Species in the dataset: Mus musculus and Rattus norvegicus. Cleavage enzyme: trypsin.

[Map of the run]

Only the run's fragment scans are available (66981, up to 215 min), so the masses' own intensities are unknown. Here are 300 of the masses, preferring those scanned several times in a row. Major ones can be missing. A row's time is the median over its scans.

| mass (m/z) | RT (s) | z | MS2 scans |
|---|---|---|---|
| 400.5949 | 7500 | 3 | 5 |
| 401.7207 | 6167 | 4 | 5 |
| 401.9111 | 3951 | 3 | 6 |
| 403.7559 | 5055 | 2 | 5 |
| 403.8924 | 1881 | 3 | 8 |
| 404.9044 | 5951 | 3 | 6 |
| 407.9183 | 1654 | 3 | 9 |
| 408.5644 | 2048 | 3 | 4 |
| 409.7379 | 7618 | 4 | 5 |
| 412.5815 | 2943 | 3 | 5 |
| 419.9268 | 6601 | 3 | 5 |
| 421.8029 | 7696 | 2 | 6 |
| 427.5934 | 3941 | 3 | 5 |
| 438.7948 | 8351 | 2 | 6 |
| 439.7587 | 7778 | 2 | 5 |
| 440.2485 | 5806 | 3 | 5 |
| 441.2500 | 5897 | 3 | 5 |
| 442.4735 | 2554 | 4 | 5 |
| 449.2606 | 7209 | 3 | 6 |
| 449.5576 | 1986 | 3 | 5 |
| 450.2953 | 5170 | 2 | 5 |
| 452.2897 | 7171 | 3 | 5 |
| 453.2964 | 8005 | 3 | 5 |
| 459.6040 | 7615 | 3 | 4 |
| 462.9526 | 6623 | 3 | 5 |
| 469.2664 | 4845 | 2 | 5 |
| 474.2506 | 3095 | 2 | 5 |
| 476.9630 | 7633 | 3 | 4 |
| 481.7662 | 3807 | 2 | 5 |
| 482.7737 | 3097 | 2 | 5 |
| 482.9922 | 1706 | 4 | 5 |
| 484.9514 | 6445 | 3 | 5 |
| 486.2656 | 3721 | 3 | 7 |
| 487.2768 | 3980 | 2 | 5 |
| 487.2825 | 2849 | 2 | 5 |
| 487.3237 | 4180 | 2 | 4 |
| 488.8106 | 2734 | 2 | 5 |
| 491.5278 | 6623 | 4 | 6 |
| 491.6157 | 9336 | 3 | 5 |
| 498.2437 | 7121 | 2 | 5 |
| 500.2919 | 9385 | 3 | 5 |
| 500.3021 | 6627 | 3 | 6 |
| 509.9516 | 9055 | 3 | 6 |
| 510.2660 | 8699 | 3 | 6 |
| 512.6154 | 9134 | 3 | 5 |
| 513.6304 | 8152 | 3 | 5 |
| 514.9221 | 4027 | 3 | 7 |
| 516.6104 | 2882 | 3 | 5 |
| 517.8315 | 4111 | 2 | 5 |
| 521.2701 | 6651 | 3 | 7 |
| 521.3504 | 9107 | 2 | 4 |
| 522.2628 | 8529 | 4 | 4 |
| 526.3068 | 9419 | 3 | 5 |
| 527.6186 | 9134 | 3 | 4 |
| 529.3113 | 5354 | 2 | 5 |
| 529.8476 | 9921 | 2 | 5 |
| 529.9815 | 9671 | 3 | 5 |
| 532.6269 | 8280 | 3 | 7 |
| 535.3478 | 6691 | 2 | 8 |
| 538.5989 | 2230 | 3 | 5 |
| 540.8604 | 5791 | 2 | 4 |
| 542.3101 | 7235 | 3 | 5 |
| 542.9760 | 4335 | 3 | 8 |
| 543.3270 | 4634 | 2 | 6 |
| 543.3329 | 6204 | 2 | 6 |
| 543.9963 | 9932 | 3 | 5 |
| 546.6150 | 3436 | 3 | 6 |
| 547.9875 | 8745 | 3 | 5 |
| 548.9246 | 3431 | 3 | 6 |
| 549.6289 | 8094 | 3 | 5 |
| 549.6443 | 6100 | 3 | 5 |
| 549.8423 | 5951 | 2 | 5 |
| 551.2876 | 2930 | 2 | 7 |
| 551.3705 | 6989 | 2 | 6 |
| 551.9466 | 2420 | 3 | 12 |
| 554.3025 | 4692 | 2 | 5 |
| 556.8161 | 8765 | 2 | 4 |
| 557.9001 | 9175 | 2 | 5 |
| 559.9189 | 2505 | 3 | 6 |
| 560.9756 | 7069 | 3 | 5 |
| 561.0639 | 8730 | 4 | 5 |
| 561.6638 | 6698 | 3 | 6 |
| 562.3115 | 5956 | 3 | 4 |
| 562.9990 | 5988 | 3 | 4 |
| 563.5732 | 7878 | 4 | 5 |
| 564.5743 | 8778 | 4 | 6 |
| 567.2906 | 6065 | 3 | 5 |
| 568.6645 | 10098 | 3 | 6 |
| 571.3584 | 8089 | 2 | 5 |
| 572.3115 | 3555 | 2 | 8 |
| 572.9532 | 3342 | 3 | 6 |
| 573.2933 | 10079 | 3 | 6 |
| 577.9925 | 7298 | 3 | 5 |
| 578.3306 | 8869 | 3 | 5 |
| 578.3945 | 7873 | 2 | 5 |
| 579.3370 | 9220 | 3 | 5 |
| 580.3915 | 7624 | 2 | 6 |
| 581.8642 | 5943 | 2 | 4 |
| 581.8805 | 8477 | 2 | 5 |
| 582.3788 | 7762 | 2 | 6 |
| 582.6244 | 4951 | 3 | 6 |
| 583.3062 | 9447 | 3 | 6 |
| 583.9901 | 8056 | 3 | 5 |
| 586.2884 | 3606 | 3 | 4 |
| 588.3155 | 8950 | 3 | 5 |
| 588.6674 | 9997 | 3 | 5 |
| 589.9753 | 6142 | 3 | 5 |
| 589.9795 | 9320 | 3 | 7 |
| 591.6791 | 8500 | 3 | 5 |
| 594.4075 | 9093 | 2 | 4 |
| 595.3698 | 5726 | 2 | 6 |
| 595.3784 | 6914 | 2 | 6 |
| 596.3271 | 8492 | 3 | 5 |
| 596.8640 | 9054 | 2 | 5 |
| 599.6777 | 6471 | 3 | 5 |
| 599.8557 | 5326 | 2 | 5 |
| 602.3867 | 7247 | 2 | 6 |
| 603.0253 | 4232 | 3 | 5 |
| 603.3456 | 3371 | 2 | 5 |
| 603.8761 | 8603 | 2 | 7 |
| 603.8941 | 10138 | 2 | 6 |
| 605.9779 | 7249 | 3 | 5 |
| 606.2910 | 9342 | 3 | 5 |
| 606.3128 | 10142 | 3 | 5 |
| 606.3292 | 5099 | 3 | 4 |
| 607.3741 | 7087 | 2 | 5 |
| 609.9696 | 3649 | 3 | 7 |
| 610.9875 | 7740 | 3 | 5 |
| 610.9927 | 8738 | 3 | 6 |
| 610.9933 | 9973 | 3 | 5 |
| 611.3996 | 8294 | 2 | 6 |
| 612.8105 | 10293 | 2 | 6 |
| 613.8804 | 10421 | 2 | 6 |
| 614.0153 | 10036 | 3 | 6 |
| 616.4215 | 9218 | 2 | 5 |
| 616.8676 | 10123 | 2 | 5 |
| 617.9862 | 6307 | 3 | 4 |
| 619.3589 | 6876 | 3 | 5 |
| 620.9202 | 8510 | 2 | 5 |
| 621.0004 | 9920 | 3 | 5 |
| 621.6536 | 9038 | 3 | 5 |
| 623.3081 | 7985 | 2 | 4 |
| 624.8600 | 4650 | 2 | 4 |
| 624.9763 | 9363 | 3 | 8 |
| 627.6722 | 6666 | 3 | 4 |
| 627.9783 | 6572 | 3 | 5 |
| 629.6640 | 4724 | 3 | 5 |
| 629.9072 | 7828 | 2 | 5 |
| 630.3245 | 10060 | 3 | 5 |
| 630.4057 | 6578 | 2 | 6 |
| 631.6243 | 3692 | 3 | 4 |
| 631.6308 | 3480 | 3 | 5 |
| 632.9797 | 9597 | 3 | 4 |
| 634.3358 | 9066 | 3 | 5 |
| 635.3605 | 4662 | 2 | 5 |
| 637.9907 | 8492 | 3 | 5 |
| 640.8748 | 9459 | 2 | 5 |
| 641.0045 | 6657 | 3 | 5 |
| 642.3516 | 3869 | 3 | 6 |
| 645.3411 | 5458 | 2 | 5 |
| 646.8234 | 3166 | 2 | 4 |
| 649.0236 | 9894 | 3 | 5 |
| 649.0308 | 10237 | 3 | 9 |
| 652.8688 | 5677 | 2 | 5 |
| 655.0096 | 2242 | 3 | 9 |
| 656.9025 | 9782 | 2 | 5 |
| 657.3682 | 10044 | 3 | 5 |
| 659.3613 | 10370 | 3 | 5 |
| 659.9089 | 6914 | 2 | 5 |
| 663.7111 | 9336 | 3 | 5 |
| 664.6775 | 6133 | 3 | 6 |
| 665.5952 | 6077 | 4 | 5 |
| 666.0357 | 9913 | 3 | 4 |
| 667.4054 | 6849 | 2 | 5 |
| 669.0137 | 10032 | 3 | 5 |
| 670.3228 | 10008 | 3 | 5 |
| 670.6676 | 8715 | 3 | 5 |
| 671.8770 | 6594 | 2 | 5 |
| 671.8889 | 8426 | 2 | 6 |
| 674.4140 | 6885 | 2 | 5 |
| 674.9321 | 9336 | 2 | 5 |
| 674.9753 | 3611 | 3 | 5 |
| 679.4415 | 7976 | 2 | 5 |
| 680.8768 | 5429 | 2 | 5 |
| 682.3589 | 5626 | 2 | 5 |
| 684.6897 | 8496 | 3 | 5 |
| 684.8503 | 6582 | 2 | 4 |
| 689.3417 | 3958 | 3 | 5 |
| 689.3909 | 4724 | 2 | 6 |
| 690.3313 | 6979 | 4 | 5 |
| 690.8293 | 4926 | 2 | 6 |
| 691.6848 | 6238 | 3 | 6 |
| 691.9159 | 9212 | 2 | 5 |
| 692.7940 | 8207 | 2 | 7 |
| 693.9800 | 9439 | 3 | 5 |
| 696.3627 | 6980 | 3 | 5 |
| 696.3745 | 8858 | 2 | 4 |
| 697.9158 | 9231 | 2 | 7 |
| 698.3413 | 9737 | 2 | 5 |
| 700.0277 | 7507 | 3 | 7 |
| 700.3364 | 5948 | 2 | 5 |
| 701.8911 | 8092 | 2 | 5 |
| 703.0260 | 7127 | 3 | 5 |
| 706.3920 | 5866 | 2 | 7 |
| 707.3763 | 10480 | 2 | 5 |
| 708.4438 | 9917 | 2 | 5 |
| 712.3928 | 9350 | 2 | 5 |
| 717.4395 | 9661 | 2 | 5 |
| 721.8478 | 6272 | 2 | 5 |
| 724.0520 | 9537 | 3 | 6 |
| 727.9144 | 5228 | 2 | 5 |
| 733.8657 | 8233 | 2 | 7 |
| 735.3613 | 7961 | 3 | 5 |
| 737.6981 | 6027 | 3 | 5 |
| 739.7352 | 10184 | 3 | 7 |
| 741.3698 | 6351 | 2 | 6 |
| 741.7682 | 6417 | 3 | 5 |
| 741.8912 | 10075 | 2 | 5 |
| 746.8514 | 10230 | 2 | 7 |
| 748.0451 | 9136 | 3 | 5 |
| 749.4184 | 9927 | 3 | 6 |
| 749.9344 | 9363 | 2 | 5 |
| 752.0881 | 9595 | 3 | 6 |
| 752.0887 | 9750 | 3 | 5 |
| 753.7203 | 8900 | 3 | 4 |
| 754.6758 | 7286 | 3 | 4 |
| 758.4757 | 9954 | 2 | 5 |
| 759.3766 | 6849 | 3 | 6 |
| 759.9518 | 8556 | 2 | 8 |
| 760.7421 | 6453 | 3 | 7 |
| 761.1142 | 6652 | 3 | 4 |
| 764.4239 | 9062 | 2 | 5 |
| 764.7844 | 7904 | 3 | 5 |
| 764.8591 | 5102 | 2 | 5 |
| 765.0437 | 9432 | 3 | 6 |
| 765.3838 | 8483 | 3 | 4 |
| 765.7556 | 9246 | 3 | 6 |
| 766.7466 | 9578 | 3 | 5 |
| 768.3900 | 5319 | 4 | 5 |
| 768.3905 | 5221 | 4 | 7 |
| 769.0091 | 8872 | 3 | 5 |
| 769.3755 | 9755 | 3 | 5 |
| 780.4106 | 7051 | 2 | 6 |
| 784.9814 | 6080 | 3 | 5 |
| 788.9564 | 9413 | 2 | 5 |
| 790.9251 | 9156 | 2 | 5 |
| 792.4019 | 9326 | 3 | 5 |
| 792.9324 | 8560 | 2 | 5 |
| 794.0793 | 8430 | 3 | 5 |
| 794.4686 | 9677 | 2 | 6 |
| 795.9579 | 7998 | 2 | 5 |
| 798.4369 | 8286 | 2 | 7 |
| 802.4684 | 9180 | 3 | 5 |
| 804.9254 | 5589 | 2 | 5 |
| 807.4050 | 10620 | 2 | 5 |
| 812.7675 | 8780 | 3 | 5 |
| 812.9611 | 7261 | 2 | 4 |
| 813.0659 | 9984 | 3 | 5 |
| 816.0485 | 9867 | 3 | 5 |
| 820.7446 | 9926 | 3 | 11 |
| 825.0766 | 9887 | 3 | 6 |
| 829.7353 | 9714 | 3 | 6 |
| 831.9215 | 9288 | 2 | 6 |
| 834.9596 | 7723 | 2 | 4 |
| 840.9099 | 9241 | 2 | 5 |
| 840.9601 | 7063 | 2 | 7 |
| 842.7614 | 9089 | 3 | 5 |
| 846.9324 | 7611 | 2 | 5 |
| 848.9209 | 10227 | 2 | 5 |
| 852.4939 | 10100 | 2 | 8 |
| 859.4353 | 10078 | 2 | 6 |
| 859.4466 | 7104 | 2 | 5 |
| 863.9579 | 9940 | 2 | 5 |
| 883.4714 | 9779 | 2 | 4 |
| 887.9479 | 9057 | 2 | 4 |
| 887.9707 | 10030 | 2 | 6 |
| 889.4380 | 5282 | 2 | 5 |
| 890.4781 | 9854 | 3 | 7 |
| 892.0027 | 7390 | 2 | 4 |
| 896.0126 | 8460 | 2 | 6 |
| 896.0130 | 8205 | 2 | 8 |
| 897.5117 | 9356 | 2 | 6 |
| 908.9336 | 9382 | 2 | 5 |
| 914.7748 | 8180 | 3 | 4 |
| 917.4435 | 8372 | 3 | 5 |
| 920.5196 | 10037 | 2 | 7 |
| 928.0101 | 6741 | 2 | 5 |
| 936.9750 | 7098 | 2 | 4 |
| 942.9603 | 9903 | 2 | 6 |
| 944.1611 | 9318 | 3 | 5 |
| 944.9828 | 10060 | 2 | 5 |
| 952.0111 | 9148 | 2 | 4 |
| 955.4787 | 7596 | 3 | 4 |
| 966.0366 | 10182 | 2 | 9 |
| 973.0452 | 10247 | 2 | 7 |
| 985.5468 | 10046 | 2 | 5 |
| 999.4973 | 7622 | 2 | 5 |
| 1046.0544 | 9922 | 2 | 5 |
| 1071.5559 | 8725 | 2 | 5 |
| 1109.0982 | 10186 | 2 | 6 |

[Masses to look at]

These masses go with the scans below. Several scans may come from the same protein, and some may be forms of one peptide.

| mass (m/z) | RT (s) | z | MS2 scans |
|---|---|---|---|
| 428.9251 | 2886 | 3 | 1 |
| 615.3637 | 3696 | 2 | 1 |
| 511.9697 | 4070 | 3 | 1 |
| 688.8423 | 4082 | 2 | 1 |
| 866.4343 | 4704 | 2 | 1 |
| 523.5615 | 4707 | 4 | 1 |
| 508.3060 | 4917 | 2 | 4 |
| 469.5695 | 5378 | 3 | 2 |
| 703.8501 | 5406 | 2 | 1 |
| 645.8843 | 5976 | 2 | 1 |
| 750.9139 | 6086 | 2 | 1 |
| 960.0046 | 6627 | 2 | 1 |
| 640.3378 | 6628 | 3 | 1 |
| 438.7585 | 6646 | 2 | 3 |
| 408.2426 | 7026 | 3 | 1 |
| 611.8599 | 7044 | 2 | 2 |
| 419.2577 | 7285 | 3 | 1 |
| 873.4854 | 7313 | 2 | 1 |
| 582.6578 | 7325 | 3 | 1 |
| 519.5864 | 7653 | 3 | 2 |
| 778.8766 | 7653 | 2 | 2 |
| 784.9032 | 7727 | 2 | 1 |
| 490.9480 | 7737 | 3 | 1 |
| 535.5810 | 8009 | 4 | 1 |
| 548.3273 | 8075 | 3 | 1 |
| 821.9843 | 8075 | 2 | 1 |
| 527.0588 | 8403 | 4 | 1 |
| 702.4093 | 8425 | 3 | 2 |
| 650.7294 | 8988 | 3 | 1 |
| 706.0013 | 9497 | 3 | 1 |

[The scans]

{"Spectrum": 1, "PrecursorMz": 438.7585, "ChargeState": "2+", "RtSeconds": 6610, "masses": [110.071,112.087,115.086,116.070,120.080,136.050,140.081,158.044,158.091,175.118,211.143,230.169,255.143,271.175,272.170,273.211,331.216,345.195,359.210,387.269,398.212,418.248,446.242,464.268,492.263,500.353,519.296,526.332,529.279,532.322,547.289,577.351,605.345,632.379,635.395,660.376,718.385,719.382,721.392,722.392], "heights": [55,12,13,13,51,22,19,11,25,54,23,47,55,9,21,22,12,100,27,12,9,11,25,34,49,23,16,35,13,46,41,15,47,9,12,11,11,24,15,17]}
Identified fragments: none made
Top hit: no confident match

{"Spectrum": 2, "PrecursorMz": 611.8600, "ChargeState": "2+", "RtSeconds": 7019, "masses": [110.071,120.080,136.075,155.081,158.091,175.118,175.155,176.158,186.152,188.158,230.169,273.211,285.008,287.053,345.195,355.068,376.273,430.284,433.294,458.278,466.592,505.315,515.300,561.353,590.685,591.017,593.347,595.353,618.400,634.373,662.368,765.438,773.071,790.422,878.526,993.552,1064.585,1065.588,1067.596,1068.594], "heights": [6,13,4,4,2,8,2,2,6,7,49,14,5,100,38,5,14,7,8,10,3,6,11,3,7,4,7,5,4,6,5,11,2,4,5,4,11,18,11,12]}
Identified fragments: 376.273 = y(1) +K(tmt), 433.294 = y(2) +G, 561.353 = y(3) +Q, 765.438 = y(5) +GF, 878.526 = y(6) +L, 345.195 = b(1) +(tmt)-D, 458.278 = b(2) +L, 515.300 = b(3) +G, 662.368 = b(4) +F, 790.422 = b(5) +Q, 430.284 = a(2), 634.373 = a(4), 120.080 = Imm-F, 230.169 = cleaved tag
Top hit: (tmt)-DLGFQGK(tmt)
Match probability: 99%
Protein: Microtubule-associated protein 1A (Map1a, P34926, Rattus norvegicus)

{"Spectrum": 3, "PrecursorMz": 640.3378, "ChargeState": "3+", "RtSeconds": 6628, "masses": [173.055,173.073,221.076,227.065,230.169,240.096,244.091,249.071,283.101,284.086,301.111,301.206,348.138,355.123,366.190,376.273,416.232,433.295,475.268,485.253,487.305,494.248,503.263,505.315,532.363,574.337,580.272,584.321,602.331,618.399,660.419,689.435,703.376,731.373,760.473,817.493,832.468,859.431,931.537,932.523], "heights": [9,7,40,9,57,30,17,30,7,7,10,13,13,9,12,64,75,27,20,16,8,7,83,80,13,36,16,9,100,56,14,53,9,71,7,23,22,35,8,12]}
Identified fragments: 376.273 = y(1) +K(tmt), 505.315 = y(2) +E, 618.399 = y(3) +L, 689.435 = y(4) +A, 760.473 = y(5) +A, 817.493 = y(6) +G, 932.523 = y(7) +D, 301.206 = b(1) +(tmt)-A, 416.232 = b(2) +D, 503.263 = b(3) +S, 602.331 = b(4) +V, 731.373 = b(5) +E, 859.431 = b(6) +Q, 487.305 = y(2)-H2O, 485.253 = b(3)-H2O, 584.321 = b(4)-H2O, 475.268 = a(3), 574.337 = a(4), 703.376 = a(5), 173.055 = int. DG, 244.091 = int. QD, 301.111 = int. QDG, 230.169 = cleaved tag
Top hit: (tmt)-ADSVEQQDGAALEK(tmt)
Match probability: 99%
Protein: Microtubule-associated protein 1A (Map1a, P34926, Rattus norvegicus)

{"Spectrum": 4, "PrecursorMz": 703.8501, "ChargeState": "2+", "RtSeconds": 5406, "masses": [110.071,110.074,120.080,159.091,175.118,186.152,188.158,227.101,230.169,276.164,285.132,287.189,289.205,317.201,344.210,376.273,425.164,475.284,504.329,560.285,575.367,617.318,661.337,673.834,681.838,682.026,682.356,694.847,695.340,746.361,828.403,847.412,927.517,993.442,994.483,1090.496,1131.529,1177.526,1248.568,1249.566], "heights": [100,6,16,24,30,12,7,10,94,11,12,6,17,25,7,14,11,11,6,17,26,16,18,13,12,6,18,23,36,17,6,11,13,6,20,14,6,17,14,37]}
Identified fragments: 175.118 = y(1) +R, 276.164 = y(2) +T, 560.285 = y(4) +FH, 661.337 = y(5) +T, 1090.496 = y(8) +WNE, 317.201 = b(1) +(tmt)-S, 617.318 = b(3) +WN, 746.361 = b(4) +E, 847.412 = b(5) +T, 994.483 = b(6) +F, 1131.529 = b(7) +H, 289.205 = a(1), 475.284 = a(2), 694.847 = precursor-H2O++, 695.340 = precursor-NH3++, 285.132 = int. FH, 110.071 = Imm-H, 120.080 = Imm-F, 159.091 = Imm-W, 230.169 = cleaved tag
Top hit: (tmt)-SWNETFHTR
Match probability: 99%
Protein: ATP synthase peripheral stalk subunit d, mitochondrial (Atp5pd, P31399, Rattus norvegicus)

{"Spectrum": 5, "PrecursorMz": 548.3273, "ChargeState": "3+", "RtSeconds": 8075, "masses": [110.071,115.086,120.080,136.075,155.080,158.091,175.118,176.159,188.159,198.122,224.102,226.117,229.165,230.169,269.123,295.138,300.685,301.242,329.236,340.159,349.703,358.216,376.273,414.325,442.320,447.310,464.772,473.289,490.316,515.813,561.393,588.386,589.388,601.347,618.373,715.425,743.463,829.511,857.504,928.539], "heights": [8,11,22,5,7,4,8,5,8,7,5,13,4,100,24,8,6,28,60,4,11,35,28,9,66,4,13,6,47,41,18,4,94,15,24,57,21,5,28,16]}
Identified fragments: 376.273 = y(1) +K(tmt), 490.316 = y(2) +N, 618.373 = y(3) +Q, 715.425 = y(4) +P, 358.216 = y(4)++, 329.236 = b(1) +(tmt)-V, 442.320 = b(2) +L, 589.388 = b(3) +F, 743.463 = b(5) +PG, 857.504 = b(6) +N, 928.539 = b(7) +A, 473.289 = y(2)-NH3, 601.347 = y(3)-NH3, 349.703 = y(4)-NH3++, 301.242 = a(1), 414.325 = a(2), 561.393 = a(3), 829.511 = a(6), 155.080 = int. PG, 198.122 = int. PQ-CO, 226.117 = int. PQ, 269.123 = int. PGN, 340.159 = int. PQN, 120.080 = Imm-F, 230.169 = cleaved tag
Top hit: (tmt)-VLFPGNAPQNK(tmt)
Match probability: 99%
Protein: Microtubule-associated protein 1A (Map1a, P34926, Rattus norvegicus)

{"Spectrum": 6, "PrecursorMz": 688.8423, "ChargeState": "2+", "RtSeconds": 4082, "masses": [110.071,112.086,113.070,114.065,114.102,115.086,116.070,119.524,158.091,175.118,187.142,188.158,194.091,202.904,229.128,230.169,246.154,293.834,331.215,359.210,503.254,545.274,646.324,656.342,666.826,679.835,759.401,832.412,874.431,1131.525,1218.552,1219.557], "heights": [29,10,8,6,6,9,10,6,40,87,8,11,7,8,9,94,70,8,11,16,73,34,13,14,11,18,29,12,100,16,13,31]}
Identified fragments: 175.118 = y(1) +R, 246.154 = y(2) +A, 503.254 = y(4) +QE, 832.412 = y(7) +TLD, 359.210 = b(1) +(tmt)-E, 545.274 = b(3) +GE, 646.324 = b(4) +T, 759.401 = b(5) +L, 874.431 = b(6) +D, 1131.525 = b(8) +QE, 158.091 = y(1)-NH3, 229.128 = y(2)-NH3, 331.215 = a(1), 679.835 = precursor-H2O++, 112.086 = Imm-R-NH3, 230.169 = cleaved tag
Top hit: (tmt)-EGETLDQEAR
Match probability: 99%
Protein: Microtubule-associated protein 1A (Map1a, P34926, Rattus norvegicus)

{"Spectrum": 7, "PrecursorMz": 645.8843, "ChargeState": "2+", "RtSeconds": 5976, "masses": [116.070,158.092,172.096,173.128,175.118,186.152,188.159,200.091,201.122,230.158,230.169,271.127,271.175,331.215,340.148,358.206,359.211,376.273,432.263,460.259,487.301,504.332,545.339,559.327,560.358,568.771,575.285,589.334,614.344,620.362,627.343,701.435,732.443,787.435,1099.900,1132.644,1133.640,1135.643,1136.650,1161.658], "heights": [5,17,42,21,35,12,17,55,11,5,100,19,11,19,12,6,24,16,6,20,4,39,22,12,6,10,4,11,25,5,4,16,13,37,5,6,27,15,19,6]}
Identified fragments: 376.273 = y(1) +K(tmt), 504.332 = y(2) +Q, 732.443 = y(4) +LD, 359.211 = b(1) +(tmt)-E, 460.259 = b(2) +T, 559.327 = b(3) +V, 787.435 = b(5) +LD, 487.301 = y(2)-NH3, 331.215 = a(1), 432.263 = a(2), 230.169 = cleaved tag
Top hit: (tmt)-ETVLDQK(tmt)
Match probability: 95%
Protein: Microtubule-associated protein 1A (Map1a, P34926, Rattus norvegicus)

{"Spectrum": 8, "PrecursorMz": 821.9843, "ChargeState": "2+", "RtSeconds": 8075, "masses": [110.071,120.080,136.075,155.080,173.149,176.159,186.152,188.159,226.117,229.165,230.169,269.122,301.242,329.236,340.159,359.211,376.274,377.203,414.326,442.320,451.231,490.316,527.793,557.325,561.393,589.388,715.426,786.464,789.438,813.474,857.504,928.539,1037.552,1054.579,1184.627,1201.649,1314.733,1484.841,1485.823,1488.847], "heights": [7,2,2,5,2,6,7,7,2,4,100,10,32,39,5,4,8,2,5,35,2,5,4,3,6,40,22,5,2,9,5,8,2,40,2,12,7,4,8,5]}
The same neutral mass as scan 5, in a different charge state and at about the same time. Shared peaks include scan 5's b(1), b(2), b(3), b(6), b(7), y(1), y(2) and y(4).
Identified fragments: 376.274 = y(1) +K(tmt), 490.316 = y(2) +N, 715.426 = y(4) +PQ, 786.464 = y(5) +A, 1054.579 = y(8) +PGN, 527.793 = y(8)++, 1201.649 = y(9) +F, 1314.733 = y(10) +L, 329.236 = b(1) +(tmt)-V, 442.320 = b(2) +L, 589.388 = b(3) +F, 857.504 = b(6) +PGN, 928.539 = b(7) +A, 1037.552 = y(8)-NH3, 1184.627 = y(9)-NH3, 301.242 = a(1), 414.326 = a(2), 561.393 = a(3), 813.474 = precursor-NH3++, 155.080 = int. PG, 226.117 = int. PQ, 269.122 = int. PGN, 340.159 = int. PQN, 120.080 = Imm-F, 230.169 = cleaved tag
Top hit: (tmt)-VLFPGNAPQNK(tmt)
Match probability: 99%
Protein: Microtubule-associated protein 1A (Map1a, P34926, Rattus norvegicus)

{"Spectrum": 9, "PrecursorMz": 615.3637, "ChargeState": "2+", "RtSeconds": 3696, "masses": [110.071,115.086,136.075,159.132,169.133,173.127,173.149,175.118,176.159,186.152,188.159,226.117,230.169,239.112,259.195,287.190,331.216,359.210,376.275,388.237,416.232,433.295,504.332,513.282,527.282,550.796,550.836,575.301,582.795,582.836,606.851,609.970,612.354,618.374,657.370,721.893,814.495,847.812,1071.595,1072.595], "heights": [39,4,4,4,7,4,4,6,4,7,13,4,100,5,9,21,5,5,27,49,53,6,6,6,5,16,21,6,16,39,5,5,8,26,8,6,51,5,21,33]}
Identified fragments: 376.275 = y(1) +K(tmt), 504.332 = y(2) +Q, 618.374 = y(4) +GG, 814.495 = y(6) +PV, 287.190 = b(1) +(tmt)-G, 416.232 = b(2) +E, 513.282 = b(3) +P, 612.354 = b(4) +V, 259.195 = a(1), 388.237 = a(2), 606.851 = precursor-NH3++, 230.169 = cleaved tag
Top hit: (tmt)-GEPVGGQK(tmt)
Match probability: 99%
Protein: Microtubule-associated protein 1A (Map1a, P34926, Rattus norvegicus)

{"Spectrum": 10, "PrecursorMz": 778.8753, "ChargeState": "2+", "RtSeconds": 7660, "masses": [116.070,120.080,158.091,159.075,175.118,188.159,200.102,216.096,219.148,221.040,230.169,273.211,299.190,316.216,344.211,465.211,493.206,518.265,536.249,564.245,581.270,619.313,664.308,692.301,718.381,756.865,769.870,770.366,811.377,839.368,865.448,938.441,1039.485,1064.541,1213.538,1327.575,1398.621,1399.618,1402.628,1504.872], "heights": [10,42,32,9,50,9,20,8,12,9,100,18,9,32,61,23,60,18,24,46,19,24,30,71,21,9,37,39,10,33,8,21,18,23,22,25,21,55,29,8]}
Identified fragments: 175.118 = y(1) +R, 518.265 = y(5), 619.313 = y(6) +T, 718.381 = y(7) +V, 865.448 = y(8) +F, 1064.541 = y(10) +AQ, 1213.538 = y(11) +C(mmts), 344.211 = b(1) +(tmt)-N, 493.206 = b(2) +C(mmts), 564.245 = b(3) +A, 692.301 = b(4) +Q, 839.368 = b(5) +F, 938.441 = b(6) +V, 1039.485 = b(7) +T, 158.091 = y(1)-NH3, 316.216 = a(1), 465.211 = a(2), 536.249 = a(3), 664.308 = a(4), 811.377 = a(5), 769.870 = precursor-H2O++, 770.366 = precursor-NH3++, 159.075 = int. TG, 200.102 = int. AQ, 216.096 = int. SQ, 221.040 = int. C(mmts)A, 120.080 = Imm-F, 230.169 = cleaved tag
Top hit: (tmt)-NC(mmts)AQFVTGSQAR
Match probability: 99%
Protein: ATP synthase peripheral stalk subunit d, mitochondrial (Atp5pd, P31399, Rattus norvegicus)

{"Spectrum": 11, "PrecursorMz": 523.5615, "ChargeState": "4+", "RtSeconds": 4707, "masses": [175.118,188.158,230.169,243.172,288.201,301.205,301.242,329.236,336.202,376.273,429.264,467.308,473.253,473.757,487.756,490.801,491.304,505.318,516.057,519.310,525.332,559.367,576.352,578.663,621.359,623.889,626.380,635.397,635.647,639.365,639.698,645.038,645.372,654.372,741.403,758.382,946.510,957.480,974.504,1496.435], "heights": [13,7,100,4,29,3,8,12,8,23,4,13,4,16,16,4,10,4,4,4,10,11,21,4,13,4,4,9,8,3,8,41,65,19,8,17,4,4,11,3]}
Identified fragments: 376.273 = y(1) +K(tmt), 505.318 = y(2) +E, 576.352 = y(3) +A, 467.308 = y(4)++ +K(tmt), 559.367 = y(6)++ +AL, 623.889 = y(7)++ +E, 329.236 = b(1) +(tmt)-V, 243.172 = b(2)++ +R, 336.202 = b(4)++ +GE, 974.504 = b(7) +SSE, 487.756 = b(7)++, 525.332 = b(3)-NH3, 654.372 = b(4)-NH3, 741.403 = b(5)-NH3, 957.480 = b(7)-NH3, 301.242 = a(1), 946.510 = a(7), 519.310 = precursor-NH3++++, 230.169 = cleaved tag
Top hit: (tmt)-VRGESSEALK(tmt)AEK(tmt)
Match probability: 99%
Protein: Microtubule-associated protein 1A (Map1a, P34926, Rattus norvegicus)

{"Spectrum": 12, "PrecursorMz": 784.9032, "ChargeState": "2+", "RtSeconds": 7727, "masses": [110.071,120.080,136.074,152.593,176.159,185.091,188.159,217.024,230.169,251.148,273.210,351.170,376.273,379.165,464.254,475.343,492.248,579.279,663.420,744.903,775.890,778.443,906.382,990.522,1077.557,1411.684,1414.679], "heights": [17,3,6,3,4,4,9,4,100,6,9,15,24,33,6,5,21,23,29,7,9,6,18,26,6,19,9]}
Identified fragments: 376.273 = y(1) +K(tmt), 475.343 = y(2) +V, 663.420 = y(4) +ST, 778.443 = y(5) +D, 990.522 = y(7) +PD, 1077.557 = y(8) +S, 379.165 = b(1) +(tmt)-C(mmts), 492.248 = b(2) +L, 579.279 = b(3) +S, 906.382 = b(6) +PDD, 351.170 = a(1), 464.254 = a(2), 775.890 = precursor-H2O++, 185.091 = int. SP, 230.169 = cleaved tag
Top hit: (tmt)-C(mmts)LSPDDSTVK(tmt)
Match probability: 99%
Protein: Microtubule-associated protein 1A (Map1a, P34926, Rattus norvegicus)

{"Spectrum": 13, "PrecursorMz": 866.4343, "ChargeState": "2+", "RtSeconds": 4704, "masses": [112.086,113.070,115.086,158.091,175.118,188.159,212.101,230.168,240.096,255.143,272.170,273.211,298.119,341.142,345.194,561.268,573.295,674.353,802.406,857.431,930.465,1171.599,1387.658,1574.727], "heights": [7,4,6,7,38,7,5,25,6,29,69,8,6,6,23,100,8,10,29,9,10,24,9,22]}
Identified fragments: 175.118 = y(1) +R, 272.170 = y(2) +P, 573.295 = y(5) +ATE, 1171.599 = y(10), 1387.658 = y(12) +TD, 345.194 = b(1) +(tmt)-D, 561.268 = b(3) +TD, 674.353 = b(4) +L, 802.406 = b(5) +Q, 930.465 = b(6) +Q, 158.091 = y(1)-NH3, 255.143 = y(2)-NH3, 857.431 = precursor-H2O++, 112.086 = Imm-R-NH3, 230.168 = cleaved tag
Top hit: (tmt)-DTDLQQTQATEPR
Match probability: 99%
Protein: Microtubule-associated protein 1A (Map1a, P34926, Rattus norvegicus)

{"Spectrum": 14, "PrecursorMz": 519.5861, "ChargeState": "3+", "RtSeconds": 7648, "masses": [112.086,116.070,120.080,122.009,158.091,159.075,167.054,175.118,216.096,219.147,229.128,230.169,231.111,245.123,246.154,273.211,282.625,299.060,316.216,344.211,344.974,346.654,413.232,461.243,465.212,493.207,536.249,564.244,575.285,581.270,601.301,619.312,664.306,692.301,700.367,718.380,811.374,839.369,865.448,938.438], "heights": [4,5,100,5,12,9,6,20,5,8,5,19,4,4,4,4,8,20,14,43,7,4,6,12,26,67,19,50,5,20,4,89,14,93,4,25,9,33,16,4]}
Same neutral mass as scan 10, at another charge and at about the same time. Shared peaks include that scan's b(3), b(4), b(5), b(6), y(1), y(6), y(7) and y(8).
Identified fragments: 175.118 = y(1) +R, 246.154 = y(2) +A, 461.243 = y(4) +SQ, 619.312 = y(6) +TG, 718.380 = y(7) +V, 865.448 = y(8) +F, 344.211 = b(1) +(tmt)-N, 493.207 = b(2) +C(mmts), 564.244 = b(3) +A, 692.301 = b(4) +Q, 839.369 = b(5) +F, 938.438 = b(6) +V, 158.091 = y(1)-NH3, 229.128 = y(2)-NH3, 601.301 = y(6)-H2O, 700.367 = y(7)-H2O, 316.216 = a(1), 465.212 = a(2), 536.249 = a(3), 664.306 = a(4), 811.374 = a(5), 159.075 = int. TG, 216.096 = int. SQ, 112.086 = Imm-R-NH3, 120.080 = Imm-F, 230.169 = cleaved tag
Top hit: (tmt)-NC(mmts)AQFVTGSQAR
Match probability: 99%
Protein: ATP synthase peripheral stalk subunit d, mitochondrial (Atp5pd, P31399, Rattus norvegicus)

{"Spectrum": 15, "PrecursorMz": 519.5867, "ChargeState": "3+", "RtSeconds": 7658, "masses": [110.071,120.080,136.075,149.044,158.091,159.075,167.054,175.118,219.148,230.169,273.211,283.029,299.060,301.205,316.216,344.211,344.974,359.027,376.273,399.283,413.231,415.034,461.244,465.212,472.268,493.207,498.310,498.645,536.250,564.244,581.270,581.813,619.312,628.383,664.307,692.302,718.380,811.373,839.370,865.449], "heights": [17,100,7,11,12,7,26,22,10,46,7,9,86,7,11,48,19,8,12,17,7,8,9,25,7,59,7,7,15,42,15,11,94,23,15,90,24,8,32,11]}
The same precursor as scan 14 and at about the same time. Shared peaks include that scan's b(3), b(4), b(5), y(1), y(4), y(6), y(7) and y(8).
Identified fragments: 175.118 = y(1) +R, 461.244 = y(4) +SQA, 619.312 = y(6) +TG, 718.380 = y(7) +V, 865.449 = y(8) +F, 344.211 = b(1) +(tmt)-N, 493.207 = b(2) +C(mmts), 564.244 = b(3) +A, 692.302 = b(4) +Q, 839.370 = b(5) +F, 158.091 = y(1)-NH3, 316.216 = a(1), 465.212 = a(2), 536.250 = a(3), 664.307 = a(4), 811.373 = a(5), 159.075 = int. TG, 120.080 = Imm-F, 230.169 = cleaved tag
Top hit: (tmt)-NC(mmts)AQFVTGSQAR
Match probability: 99%
Protein: ATP synthase peripheral stalk subunit d, mitochondrial (Atp5pd, P31399, Rattus norvegicus)

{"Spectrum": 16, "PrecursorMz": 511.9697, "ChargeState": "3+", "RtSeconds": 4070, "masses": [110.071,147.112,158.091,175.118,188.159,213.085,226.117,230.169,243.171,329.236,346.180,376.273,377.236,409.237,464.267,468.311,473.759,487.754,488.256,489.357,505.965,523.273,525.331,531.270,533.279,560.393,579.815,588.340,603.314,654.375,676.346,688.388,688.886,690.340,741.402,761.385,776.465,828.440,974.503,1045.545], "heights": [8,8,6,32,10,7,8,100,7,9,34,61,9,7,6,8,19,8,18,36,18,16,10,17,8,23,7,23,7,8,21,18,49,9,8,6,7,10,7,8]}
Against scan 11, the neutral mass is about 557.33 Da lighter. The peaks in common include scan 11's b(1), b(2)++, b(7), b(7)++ and y(1).
Identified fragments: 376.273 = y(1) +K(tmt), 489.357 = y(2) +L, 560.393 = y(3) +A, 776.465 = y(5) +SE, 329.236 = b(1) +(tmt)-V, 243.171 = b(2)++ +R, 974.503 = b(7), 487.754 = b(7)++, 1045.545 = b(8) +A, 523.273 = b(8)++, 579.815 = b(9)++ +L, 488.256 = y(7)-NH3++, 468.311 = b(2)-NH3, 525.331 = b(3)-NH3, 654.375 = b(4)-NH3, 741.402 = b(5)-NH3, 828.440 = b(6)-NH3, 505.965 = precursor-H2O+++, 230.169 = cleaved tag
Top hit: (tmt)-VRGESSEALK(tmt)
Match probability: 99%
Protein: Microtubule-associated protein 1A (Map1a, P34926, Rattus norvegicus)

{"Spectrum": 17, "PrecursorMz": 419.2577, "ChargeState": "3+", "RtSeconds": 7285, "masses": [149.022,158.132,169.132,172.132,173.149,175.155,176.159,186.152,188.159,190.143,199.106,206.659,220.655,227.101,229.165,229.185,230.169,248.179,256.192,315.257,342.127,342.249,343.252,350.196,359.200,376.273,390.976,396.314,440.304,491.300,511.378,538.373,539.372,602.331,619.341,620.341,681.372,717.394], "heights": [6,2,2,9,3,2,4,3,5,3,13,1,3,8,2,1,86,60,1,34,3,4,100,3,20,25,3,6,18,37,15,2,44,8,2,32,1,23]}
Identified fragments: 376.273 = y(1) +K(tmt), 491.300 = y(2) +D, 620.341 = y(3) +E, 717.394 = y(4) +P, 359.200 = y(4)++, 343.252 = b(1) +(tmt)-I, 440.304 = b(2) +P, 539.372 = b(3) +V, 602.331 = y(3)-H2O, 350.196 = y(4)-H2O++, 315.257 = a(1), 511.378 = a(3), 199.106 = int. PE-CO, 227.101 = int. PE, 342.127 = int. PED, 230.169 = cleaved tag
Top hit: (tmt)-IPVPEDK(tmt)
Match probability: 99%
Protein: ATP synthase peripheral stalk subunit d, mitochondrial (Atp5pd, P31399, Rattus norvegicus)

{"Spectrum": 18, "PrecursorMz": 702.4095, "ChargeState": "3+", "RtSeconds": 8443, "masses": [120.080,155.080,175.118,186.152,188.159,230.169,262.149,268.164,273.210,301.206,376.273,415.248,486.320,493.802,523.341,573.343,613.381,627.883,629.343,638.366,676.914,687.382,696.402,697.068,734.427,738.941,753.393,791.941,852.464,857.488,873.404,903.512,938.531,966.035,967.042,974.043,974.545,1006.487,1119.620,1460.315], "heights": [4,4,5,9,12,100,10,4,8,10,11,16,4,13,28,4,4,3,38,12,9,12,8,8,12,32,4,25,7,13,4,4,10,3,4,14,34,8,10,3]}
Identified fragments: 376.273 = y(1) +K(tmt), 523.341 = y(2) +F, 638.366 = y(3) +D, 753.393 = y(4) +D, 852.464 = y(5) +V, 1119.620 = y(8) +PGL, 738.941 = y(9)++ +K(tmt), 301.206 = b(1) +(tmt)-A, 415.248 = b(2) +N, 629.343 = b(4) +VD, 493.802 = b(5)++ +K(tmt), 676.914 = b(9)++, 734.427 = b(10)++ +D, 791.941 = b(11)++ +D, 273.210 = a(1), 486.320 = a(3), 696.402 = precursor-H2O+++, 155.080 = int. PG, 268.164 = int. PGL, 120.080 = Imm-F, 230.169 = cleaved tag
Top hit: (tmt)-ANVDK(tmt)PGLVDDFK(tmt)
Match probability: 99%
Protein: ATP synthase peripheral stalk subunit d, mitochondrial (Atp5pd, P31399, Rattus norvegicus)
Probable second peptide in the scan: (tmt)-ITENIGC(mmts)VM(ox)TGM(ox)TADSR (3+, m/z 702.65): 175.118 = y(1), 262.149 = y(2), 573.343 = b(3), 687.382 = b(4), 857.488 = b(6), 1006.487 = b(7)

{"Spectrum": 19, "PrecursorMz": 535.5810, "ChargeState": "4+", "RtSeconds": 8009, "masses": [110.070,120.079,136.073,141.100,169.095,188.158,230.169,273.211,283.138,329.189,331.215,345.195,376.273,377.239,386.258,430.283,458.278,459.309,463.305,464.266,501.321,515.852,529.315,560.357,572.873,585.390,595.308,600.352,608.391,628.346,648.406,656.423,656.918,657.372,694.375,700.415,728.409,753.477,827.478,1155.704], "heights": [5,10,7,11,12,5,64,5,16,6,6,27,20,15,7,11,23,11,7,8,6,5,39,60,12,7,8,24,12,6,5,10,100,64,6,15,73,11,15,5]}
Identified fragments: 376.273 = y(1) +K(tmt), 463.305 = y(2) +S, 560.357 = y(3) +P, 459.309 = y(4)++ +K(tmt), 515.852 = y(5)++ +L, 572.873 = y(6)++ +N, 608.391 = y(7)++ +A, 656.918 = y(8)++ +P, 345.195 = b(1) +(tmt)-D, 458.278 = b(2) +L, 529.315 = b(3) +A, 600.352 = b(4) +A, 657.372 = b(5) +G, 728.409 = b(6) +A, 827.478 = b(7) +V, 648.406 = y(8)-NH3++, 430.283 = a(2), 501.321 = a(3), 700.415 = a(6), 141.100 = int. PA-CO, 169.095 = int. PA, 283.138 = int. PAN, 585.390 = int. NLK(tmt), 656.423 = int. ANLK(tmt), 753.477 = int. PANLK(tmt), 230.169 = cleaved tag
Top hit: (tmt)-DLAAGAVPANLK(tmt)PSK(tmt)
Match probability: 99%
Protein: Microtubule-associated protein 1A (Map1a, P34926, Rattus norvegicus)

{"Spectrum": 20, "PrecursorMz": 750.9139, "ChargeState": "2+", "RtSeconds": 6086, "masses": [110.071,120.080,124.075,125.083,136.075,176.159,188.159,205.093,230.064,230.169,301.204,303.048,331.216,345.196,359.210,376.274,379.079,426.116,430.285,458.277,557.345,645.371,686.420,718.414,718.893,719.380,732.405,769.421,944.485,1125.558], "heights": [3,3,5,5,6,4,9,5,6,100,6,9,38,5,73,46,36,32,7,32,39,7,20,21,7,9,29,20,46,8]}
Identified fragments: 376.274 = y(1) +K(tmt), 645.371 = y(4) +PGD, 732.405 = y(5) +S, 944.485 = y(7) +PD, 359.210 = b(1) +(tmt)-E, 458.277 = b(2) +V, 557.345 = b(3) +V, 769.421 = b(5) +PD, 1125.558 = b(9), 331.216 = a(1), 430.285 = a(2), 230.169 = cleaved tag
Top hit: (tmt)-EVVPDSPGDK(tmt)
Match probability: 99%
Protein: Microtubule-associated protein 1A (Map1a, P34926, Rattus norvegicus)

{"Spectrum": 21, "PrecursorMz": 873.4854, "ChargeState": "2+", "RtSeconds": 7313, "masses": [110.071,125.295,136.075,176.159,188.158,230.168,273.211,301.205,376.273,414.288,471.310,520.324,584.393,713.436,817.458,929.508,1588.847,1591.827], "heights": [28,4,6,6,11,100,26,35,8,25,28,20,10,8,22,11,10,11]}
Identified fragments: 376.273 = y(1) +K(tmt), 520.324 = y(3) +GS, 817.458 = y(6) +PAE, 301.205 = b(1) +(tmt)-A, 414.288 = b(2) +L, 471.310 = b(3) +G, 584.393 = b(4) +L, 713.436 = b(5) +E, 929.508 = b(7) +ES, 273.211 = a(1), 230.168 = cleaved tag
Top hit: (tmt)-ALGLEESPAEGSK(tmt)
Match probability: 99%
Protein: Microtubule-associated protein 1A (Map1a, P34926, Rattus norvegicus)

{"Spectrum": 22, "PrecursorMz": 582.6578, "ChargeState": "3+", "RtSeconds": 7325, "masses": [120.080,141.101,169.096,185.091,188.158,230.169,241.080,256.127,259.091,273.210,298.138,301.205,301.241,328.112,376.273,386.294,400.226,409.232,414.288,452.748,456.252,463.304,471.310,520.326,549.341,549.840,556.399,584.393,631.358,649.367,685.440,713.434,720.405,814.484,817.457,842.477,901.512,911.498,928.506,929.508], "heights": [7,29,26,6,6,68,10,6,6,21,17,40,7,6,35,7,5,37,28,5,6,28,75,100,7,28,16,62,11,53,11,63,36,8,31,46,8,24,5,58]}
Same neutral mass as scan 21, in a different charge state and at about the same time. Recurring here: scan 21's b(2), b(3), b(4), b(5), b(7), y(1), y(3) and y(6).
Identified fragments: 376.273 = y(1) +K(tmt), 463.304 = y(2) +S, 520.326 = y(3) +G, 649.367 = y(4) +E, 720.405 = y(5) +A, 817.457 = y(6) +P, 409.232 = y(6)++, 452.748 = y(7)++ +S, 301.205 = b(1) +(tmt)-A, 414.288 = b(2) +L, 471.310 = b(3) +G, 584.393 = b(4) +L, 713.434 = b(5) +E, 842.477 = b(6) +E, 929.508 = b(7) +S, 631.358 = y(4)-H2O, 400.226 = y(6)-H2O++, 911.498 = b(7)-H2O, 273.210 = a(1), 386.294 = a(2), 556.399 = a(4), 685.440 = a(5), 814.484 = a(6), 901.512 = a(7), 141.101 = int. PA-CO, 169.096 = int. PA, 185.091 = int. SP, 241.080 = int. EE-H2O, 256.127 = int. SPA, 259.091 = int. EE, 298.138 = int. PAE, 230.169 = cleaved tag
Top hit: (tmt)-ALGLEESPAEGSK(tmt)
Match probability: 99%
Protein: Microtubule-associated protein 1A (Map1a, P34926, Rattus norvegicus)

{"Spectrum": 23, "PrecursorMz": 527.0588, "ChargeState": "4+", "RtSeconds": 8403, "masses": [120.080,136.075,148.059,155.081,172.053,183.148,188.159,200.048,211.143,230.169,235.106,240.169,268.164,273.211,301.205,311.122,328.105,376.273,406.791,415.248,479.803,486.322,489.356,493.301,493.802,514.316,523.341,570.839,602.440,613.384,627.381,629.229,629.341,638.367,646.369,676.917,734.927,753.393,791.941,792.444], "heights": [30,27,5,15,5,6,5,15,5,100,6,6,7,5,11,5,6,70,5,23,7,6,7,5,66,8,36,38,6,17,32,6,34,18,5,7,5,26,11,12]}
Same neutral mass as scan 18, at another charge. Shared peaks include that scan's b(4), b(5)++, b(9)++, b(11)++, y(1), y(2), y(3) and y(4).
Identified fragments: 376.273 = y(1) +K(tmt), 523.341 = y(2) +F, 638.367 = y(3) +D, 753.393 = y(4) +D, 301.205 = b(1) +(tmt)-A, 415.248 = b(2) +N, 514.316 = b(3) +V, 629.341 = b(4) +D, 493.802 = b(5)++ +K(tmt), 570.839 = b(7)++ +PG, 627.381 = b(8)++ +L, 676.917 = b(9)++ +V, 791.941 = b(11)++ +DD, 273.211 = a(1), 486.322 = a(3), 155.081 = int. PG, 268.164 = int. PGL, 120.080 = Imm-F, 230.169 = cleaved tag, 792.444 = b(11)++ M+1
Top hit: (tmt)-ANVDK(tmt)PGLVDDFK(tmt)
Match probability: 99%
Protein: ATP synthase peripheral stalk subunit d, mitochondrial (Atp5pd, P31399, Rattus norvegicus)

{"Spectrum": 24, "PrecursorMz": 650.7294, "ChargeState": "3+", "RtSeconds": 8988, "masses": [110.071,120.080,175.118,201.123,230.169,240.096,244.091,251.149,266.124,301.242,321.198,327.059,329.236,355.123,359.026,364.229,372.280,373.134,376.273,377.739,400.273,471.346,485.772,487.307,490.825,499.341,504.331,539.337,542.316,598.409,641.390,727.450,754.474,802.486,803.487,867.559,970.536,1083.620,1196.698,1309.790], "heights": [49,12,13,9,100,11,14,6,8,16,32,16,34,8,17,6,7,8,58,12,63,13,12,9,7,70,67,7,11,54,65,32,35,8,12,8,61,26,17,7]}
Identified fragments: 376.273 = y(1) +K(tmt), 504.331 = y(2) +Q, 641.390 = y(3) +H, 321.198 = y(3)++, 754.474 = y(4) +I, 377.739 = y(4)++, 867.559 = y(5) +I, 490.825 = y(6)++ +L, 329.236 = b(1) +(tmt)-V, 400.273 = b(2) +A, 499.341 = b(3) +V, 598.409 = b(4) +V, 727.450 = b(5) +E, 970.536 = b(7) +QD, 1083.620 = b(8) +L, 1196.698 = b(9) +I, 1309.790 = b(10) +I, 487.307 = y(2)-NH3, 539.337 = y(7)-H2O++, 301.242 = a(1), 372.280 = a(2), 471.346 = a(3), 244.091 = int. QD, 251.149 = int. IH, 266.124 = int. HQ, 355.123 = int. EQD-H2O, 373.134 = int. EQD, 110.071 = Imm-H, 230.169 = cleaved tag
Top hit: (tmt)-VAVVEQDLIIHQK(tmt)
Match probability: 99%
Protein: Microtubule-associated protein 1A (Map1a, P34926, Rattus norvegicus)

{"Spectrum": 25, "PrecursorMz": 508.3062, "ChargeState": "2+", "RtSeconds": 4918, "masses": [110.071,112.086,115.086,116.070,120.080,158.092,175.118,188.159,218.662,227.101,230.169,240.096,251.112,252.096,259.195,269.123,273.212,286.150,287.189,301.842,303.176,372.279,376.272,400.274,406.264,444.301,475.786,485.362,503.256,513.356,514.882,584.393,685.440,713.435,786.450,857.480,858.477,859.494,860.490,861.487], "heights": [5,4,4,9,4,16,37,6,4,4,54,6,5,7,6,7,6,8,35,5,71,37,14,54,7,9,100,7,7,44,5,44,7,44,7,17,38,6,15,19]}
Identified fragments: 175.118 = y(1) +R, 303.176 = y(2) +Q, 503.256 = y(4) +AE, 287.189 = b(1) +(tmt)-G, 400.274 = b(2) +L, 513.356 = b(3) +L, 584.393 = b(4) +A, 713.435 = b(5) +E, 158.092 = y(1)-NH3, 286.150 = y(2)-NH3, 259.195 = a(1), 372.279 = a(2), 485.362 = a(3), 685.440 = a(5), 112.086 = Imm-R-NH3, 230.169 = cleaved tag
Top hit: (tmt)-GLLAEQR
Match probability: 95%
Protein: Microtubule-associated protein 1A (Map1a, P34926, Rattus norvegicus)

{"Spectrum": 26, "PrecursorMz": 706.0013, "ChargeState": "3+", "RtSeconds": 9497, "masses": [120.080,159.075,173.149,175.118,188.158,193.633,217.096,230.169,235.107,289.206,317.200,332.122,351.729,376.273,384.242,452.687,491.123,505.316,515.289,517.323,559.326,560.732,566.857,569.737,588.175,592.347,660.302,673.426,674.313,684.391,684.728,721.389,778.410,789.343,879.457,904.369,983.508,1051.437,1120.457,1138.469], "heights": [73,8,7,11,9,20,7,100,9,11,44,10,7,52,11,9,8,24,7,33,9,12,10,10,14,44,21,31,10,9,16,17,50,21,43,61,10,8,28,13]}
Identified fragments: 376.273 = y(1) +K(tmt), 505.316 = y(2) +E, 592.347 = y(3) +S, 721.389 = y(4) +E, 778.410 = y(5) +G, 879.457 = y(6) +T, 317.200 = b(1) +(tmt)-S, 660.302 = b(4) +PPC(mmts), 789.343 = b(5) +E, 904.369 = b(6) +D, 1051.437 = b(7) +F, 1138.469 = b(8) +S, 1120.457 = b(8)-H2O, 289.206 = a(1), 159.075 = int. TG, 217.096 = int. FS-H2O, 235.107 = int. FS, 491.123 = int. PC(mmts)ED, 588.175 = int. PPC(mmts)ED, 120.080 = Imm-F, 230.169 = cleaved tag
Top hit: (tmt)-SPPC(mmts)EDFSVTGESEK(tmt)
Match probability: 99%
Protein: Microtubule-associated protein 1A (Map1a, P34926, Rattus norvegicus)

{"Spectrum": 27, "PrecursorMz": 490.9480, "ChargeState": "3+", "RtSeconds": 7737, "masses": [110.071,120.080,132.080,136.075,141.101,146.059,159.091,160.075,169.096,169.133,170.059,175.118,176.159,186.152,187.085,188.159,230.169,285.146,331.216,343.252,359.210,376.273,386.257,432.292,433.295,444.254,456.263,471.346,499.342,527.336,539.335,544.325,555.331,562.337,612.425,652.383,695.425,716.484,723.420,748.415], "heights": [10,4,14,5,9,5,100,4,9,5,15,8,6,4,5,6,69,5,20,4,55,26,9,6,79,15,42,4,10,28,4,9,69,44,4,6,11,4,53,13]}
Identified fragments: 376.273 = y(1) +K(tmt), 433.295 = y(2) +G, 562.337 = y(3) +E, 748.415 = y(4) +W, 359.210 = b(1) +(tmt)-E, 456.263 = b(2) +P, 555.331 = b(3) +V, 652.383 = b(4) +P, 723.420 = b(5) +A, 544.325 = y(3)-H2O, 331.216 = a(1), 527.336 = a(3), 695.425 = a(5), 141.101 = int. PA-CO, 169.096 = int. PA, 159.091 = Imm-W, 230.169 = cleaved tag
Top hit: (tmt)-EPVPAWEGK(tmt)
Match probability: 99%
Protein: Microtubule-associated protein 1A (Map1a, P34926, Rattus norvegicus)

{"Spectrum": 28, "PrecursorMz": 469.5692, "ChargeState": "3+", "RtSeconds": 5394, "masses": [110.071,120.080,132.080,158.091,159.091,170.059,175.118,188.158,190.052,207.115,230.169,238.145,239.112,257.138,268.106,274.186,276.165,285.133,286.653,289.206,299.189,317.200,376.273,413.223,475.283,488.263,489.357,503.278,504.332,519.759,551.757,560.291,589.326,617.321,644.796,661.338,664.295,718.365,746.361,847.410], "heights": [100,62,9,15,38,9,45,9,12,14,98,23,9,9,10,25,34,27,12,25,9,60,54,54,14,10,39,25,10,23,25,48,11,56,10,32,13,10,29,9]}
The same neutral mass as scan 4, in a different charge state and at about the same time. The peaks in common include that scan's b(1), b(3), b(4), b(5), y(1), y(2), y(4) and y(5).
Identified fragments: 175.118 = y(1) +R, 276.165 = y(2) +T, 413.223 = y(3) +H, 207.115 = y(3)++, 560.291 = y(4) +F, 661.338 = y(5) +T, 317.200 = b(1) +(tmt)-S, 503.278 = b(2) +W, 617.321 = b(3) +N, 746.361 = b(4) +E, 847.410 = b(5) +T, 158.091 = y(1)-NH3, 289.206 = a(1), 475.283 = a(2), 589.326 = a(3), 718.365 = a(4), 239.112 = int. HT, 257.138 = int. FH-CO, 285.133 = int. FH, 110.071 = Imm-H, 120.080 = Imm-F, 159.091 = Imm-W, 230.169 = cleaved tag
Top hit: (tmt)-SWNETFHTR
Match probability: 99%
Protein: ATP synthase peripheral stalk subunit d, mitochondrial (Atp5pd, P31399, Rattus norvegicus)

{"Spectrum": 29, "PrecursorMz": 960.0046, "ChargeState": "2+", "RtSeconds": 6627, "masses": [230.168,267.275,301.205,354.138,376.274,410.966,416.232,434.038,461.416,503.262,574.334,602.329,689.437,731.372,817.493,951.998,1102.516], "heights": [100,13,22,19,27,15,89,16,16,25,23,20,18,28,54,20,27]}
The same neutral mass as scan 3, in a different charge state and at about the same time. The peaks in common include scan 3's b(1), b(2), b(3), b(4), b(5), y(1), y(4) and y(6).
Identified fragments: 376.274 = y(1) +K(tmt), 689.437 = y(4) +ALE, 817.493 = y(6) +GA, 301.205 = b(1) +(tmt)-A, 416.232 = b(2) +D, 503.262 = b(3) +S, 602.329 = b(4) +V, 731.372 = b(5) +E, 1102.516 = b(8) +QQD, 574.334 = a(4), 230.168 = cleaved tag
Top hit: (tmt)-ADSVEQQDGAALEK(tmt)
Match probability: 99%
Protein: Microtubule-associated protein 1A (Map1a, P34926, Rattus norvegicus)

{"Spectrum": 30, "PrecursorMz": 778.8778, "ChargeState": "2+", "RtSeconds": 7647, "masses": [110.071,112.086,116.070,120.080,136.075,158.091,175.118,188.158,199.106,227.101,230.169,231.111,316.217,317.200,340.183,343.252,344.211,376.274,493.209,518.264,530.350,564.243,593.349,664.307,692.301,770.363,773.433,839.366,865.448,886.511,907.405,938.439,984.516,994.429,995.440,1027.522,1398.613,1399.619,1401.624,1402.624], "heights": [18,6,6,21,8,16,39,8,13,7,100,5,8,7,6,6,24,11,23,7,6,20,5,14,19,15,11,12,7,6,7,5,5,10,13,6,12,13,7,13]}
Same neutral mass as scan 15, at another charge and at about the same time. Shared peaks include scan 15's b(1), b(2), b(3), b(4), b(5), y(1) and y(8).
Identified fragments: 175.118 = y(1) +R, 518.264 = y(5), 865.448 = y(8) +FVT, 344.211 = b(1) +(tmt)-N, 493.209 = b(2) +C(mmts), 564.243 = b(3) +A, 692.301 = b(4) +Q, 839.366 = b(5) +F, 938.439 = b(6) +V, 158.091 = y(1)-NH3, 316.217 = a(1), 664.307 = a(4), 770.363 = precursor-NH3++, 112.086 = Imm-R-NH3, 120.080 = Imm-F, 230.169 = cleaved tag
Top hit: (tmt)-NC(mmts)AQFVTGSQAR
Match probability: 99%
Protein: ATP synthase peripheral stalk subunit d, mitochondrial (Atp5pd, P31399, Rattus norvegicus)

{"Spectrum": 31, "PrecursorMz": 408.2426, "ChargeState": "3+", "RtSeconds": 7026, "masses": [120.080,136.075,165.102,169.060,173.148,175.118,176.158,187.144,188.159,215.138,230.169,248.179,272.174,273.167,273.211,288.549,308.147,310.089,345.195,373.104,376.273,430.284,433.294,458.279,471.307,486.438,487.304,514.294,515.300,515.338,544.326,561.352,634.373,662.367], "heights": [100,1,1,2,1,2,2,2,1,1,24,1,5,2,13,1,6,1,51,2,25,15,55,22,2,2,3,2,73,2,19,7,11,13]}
Same neutral mass as scan 2, at another charge and at about the same time. The peaks in common include scan 2's b(1), b(2), b(3), b(4), y(1), y(2) and y(3).
Identified fragments: 376.273 = y(1) +K(tmt), 433.294 = y(2) +G, 561.352 = y(3) +Q, 345.195 = b(1) +(tmt)-D, 458.279 = b(2) +L, 515.300 = b(3) +G, 662.367 = b(4) +F, 544.326 = y(3)-NH3, 430.284 = a(2), 487.304 = a(3), 634.373 = a(4), 120.080 = Imm-F, 230.169 = cleaved tag
Top hit: (tmt)-DLGFQGK(tmt)
Match probability: 99%
Protein: Microtubule-associated protein 1A (Map1a, P34926, Rattus norvegicus)

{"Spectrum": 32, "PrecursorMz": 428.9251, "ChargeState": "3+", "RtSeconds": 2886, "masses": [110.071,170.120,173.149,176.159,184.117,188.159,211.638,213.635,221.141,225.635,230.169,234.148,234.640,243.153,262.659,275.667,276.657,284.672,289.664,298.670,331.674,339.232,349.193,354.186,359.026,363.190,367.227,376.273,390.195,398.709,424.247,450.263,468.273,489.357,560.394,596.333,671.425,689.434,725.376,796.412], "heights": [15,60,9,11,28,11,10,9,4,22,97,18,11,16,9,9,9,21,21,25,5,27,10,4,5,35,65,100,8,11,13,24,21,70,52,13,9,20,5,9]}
Identified fragments: 376.273 = y(1) +K(tmt), 489.357 = y(2) +L, 560.394 = y(3) +A, 689.434 = y(4) +E, 367.227 = b(1) +(tmt)-H, 184.117 = b(1)++, 468.273 = b(2) +T, 234.640 = b(2)++, 596.333 = b(3) +Q, 298.670 = b(3)++, 725.376 = b(4) +E, 363.190 = b(4)++, 796.412 = b(5) +A, 398.709 = b(5)++, 671.425 = y(4)-H2O, 450.263 = b(2)-H2O, 225.635 = b(2)-H2O++, 289.664 = b(3)-H2O++, 354.186 = b(4)-H2O++, 390.195 = b(5)-NH3++, 339.232 = a(1), 110.071 = Imm-H, 230.169 = cleaved tag
Top hit: (tmt)-HTQEALK(tmt)
Match probability: 99%
Protein: Microtubule-associated protein 1A (Map1a, P34926, Rattus norvegicus)

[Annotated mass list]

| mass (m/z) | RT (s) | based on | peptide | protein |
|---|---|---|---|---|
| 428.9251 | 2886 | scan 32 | (tmt)-HTQEALK(tmt) | Map1a |
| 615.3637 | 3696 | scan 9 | (tmt)-GEPVGGQK(tmt) | Map1a |
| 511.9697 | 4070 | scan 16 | (tmt)-VRGESSEALK(tmt) | Map1a |
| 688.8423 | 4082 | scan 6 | (tmt)-EGETLDQEAR | Map1a |
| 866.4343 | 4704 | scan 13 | (tmt)-DTDLQQTQATEPR | Map1a |
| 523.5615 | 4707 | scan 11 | (tmt)-VRGESSEALK(tmt)AEK(tmt) | Map1a |
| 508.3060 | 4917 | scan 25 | (tmt)-GLLAEQR | Map1a |
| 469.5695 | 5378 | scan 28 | (tmt)-SWNETFHTR | Atp5pd |
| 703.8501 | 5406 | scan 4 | (tmt)-SWNETFHTR | Atp5pd |
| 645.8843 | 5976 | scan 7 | (tmt)-ETVLDQK(tmt) | Map1a |
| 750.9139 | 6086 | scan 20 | (tmt)-EVVPDSPGDK(tmt) | Map1a |
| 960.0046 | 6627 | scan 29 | (tmt)-ADSVEQQDGAALEK(tmt) | Map1a |
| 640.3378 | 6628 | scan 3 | (tmt)-ADSVEQQDGAALEK(tmt) | Map1a |
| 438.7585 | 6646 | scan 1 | unknown | - |
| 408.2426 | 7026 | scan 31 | (tmt)-DLGFQGK(tmt) | Map1a |
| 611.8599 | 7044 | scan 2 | (tmt)-DLGFQGK(tmt) | Map1a |
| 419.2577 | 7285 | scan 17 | (tmt)-IPVPEDK(tmt) | Atp5pd |
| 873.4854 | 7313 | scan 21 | (tmt)-ALGLEESPAEGSK(tmt) | Map1a |
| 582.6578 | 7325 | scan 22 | (tmt)-ALGLEESPAEGSK(tmt) | Map1a |
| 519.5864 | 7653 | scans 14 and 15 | (tmt)-NC(mmts)AQFVTGSQAR | Atp5pd |
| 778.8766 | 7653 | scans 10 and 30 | (tmt)-NC(mmts)AQFVTGSQAR | Atp5pd |
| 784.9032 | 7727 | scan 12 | (tmt)-C(mmts)LSPDDSTVK(tmt) | Map1a |
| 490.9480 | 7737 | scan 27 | (tmt)-EPVPAWEGK(tmt) | Map1a |
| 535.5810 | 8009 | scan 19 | (tmt)-DLAAGAVPANLK(tmt)PSK(tmt) | Map1a |
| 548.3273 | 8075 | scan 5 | (tmt)-VLFPGNAPQNK(tmt) | Map1a |
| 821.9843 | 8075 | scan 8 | (tmt)-VLFPGNAPQNK(tmt) | Map1a |
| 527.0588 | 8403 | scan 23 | (tmt)-ANVDK(tmt)PGLVDDFK(tmt) | Atp5pd |
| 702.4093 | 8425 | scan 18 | (tmt)-ANVDK(tmt)PGLVDDFK(tmt) | Atp5pd |
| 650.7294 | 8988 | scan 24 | (tmt)-VAVVEQDLIIHQK(tmt) | Map1a |
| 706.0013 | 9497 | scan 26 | (tmt)-SPPC(mmts)EDFSVTGESEK(tmt) | Map1a |

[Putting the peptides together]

- Scans 2, 3, 5, 6, 7, 8, 9, 11, 12, 13, 16, 19, 20, 21, 22, 24, 25, 26, 27, 29, 31 and 32: 18 peptides of Microtubule-associated protein 1A (Map1a, P34926, Rattus norvegicus). These scans cover residues 265-275, 298-312, 380-392, 544-550, 593-602, 682-688, 701-707, 907-921, 978-987, 1346-1358, 1426-1438, 1521-1530, 1561-1567, 1572-1585, 1588-1600 and 1626-1642 of its 2774 residues.
- Scans 4, 10, 14, 15, 17, 18, 23, 28 and 30: 4 peptides of ATP synthase peripheral stalk subunit d, mitochondrial (Atp5pd, P31399, Rattus norvegicus). These scans cover residues 33-41, 59-71, 79-85 and 100-111 of its 161 residues.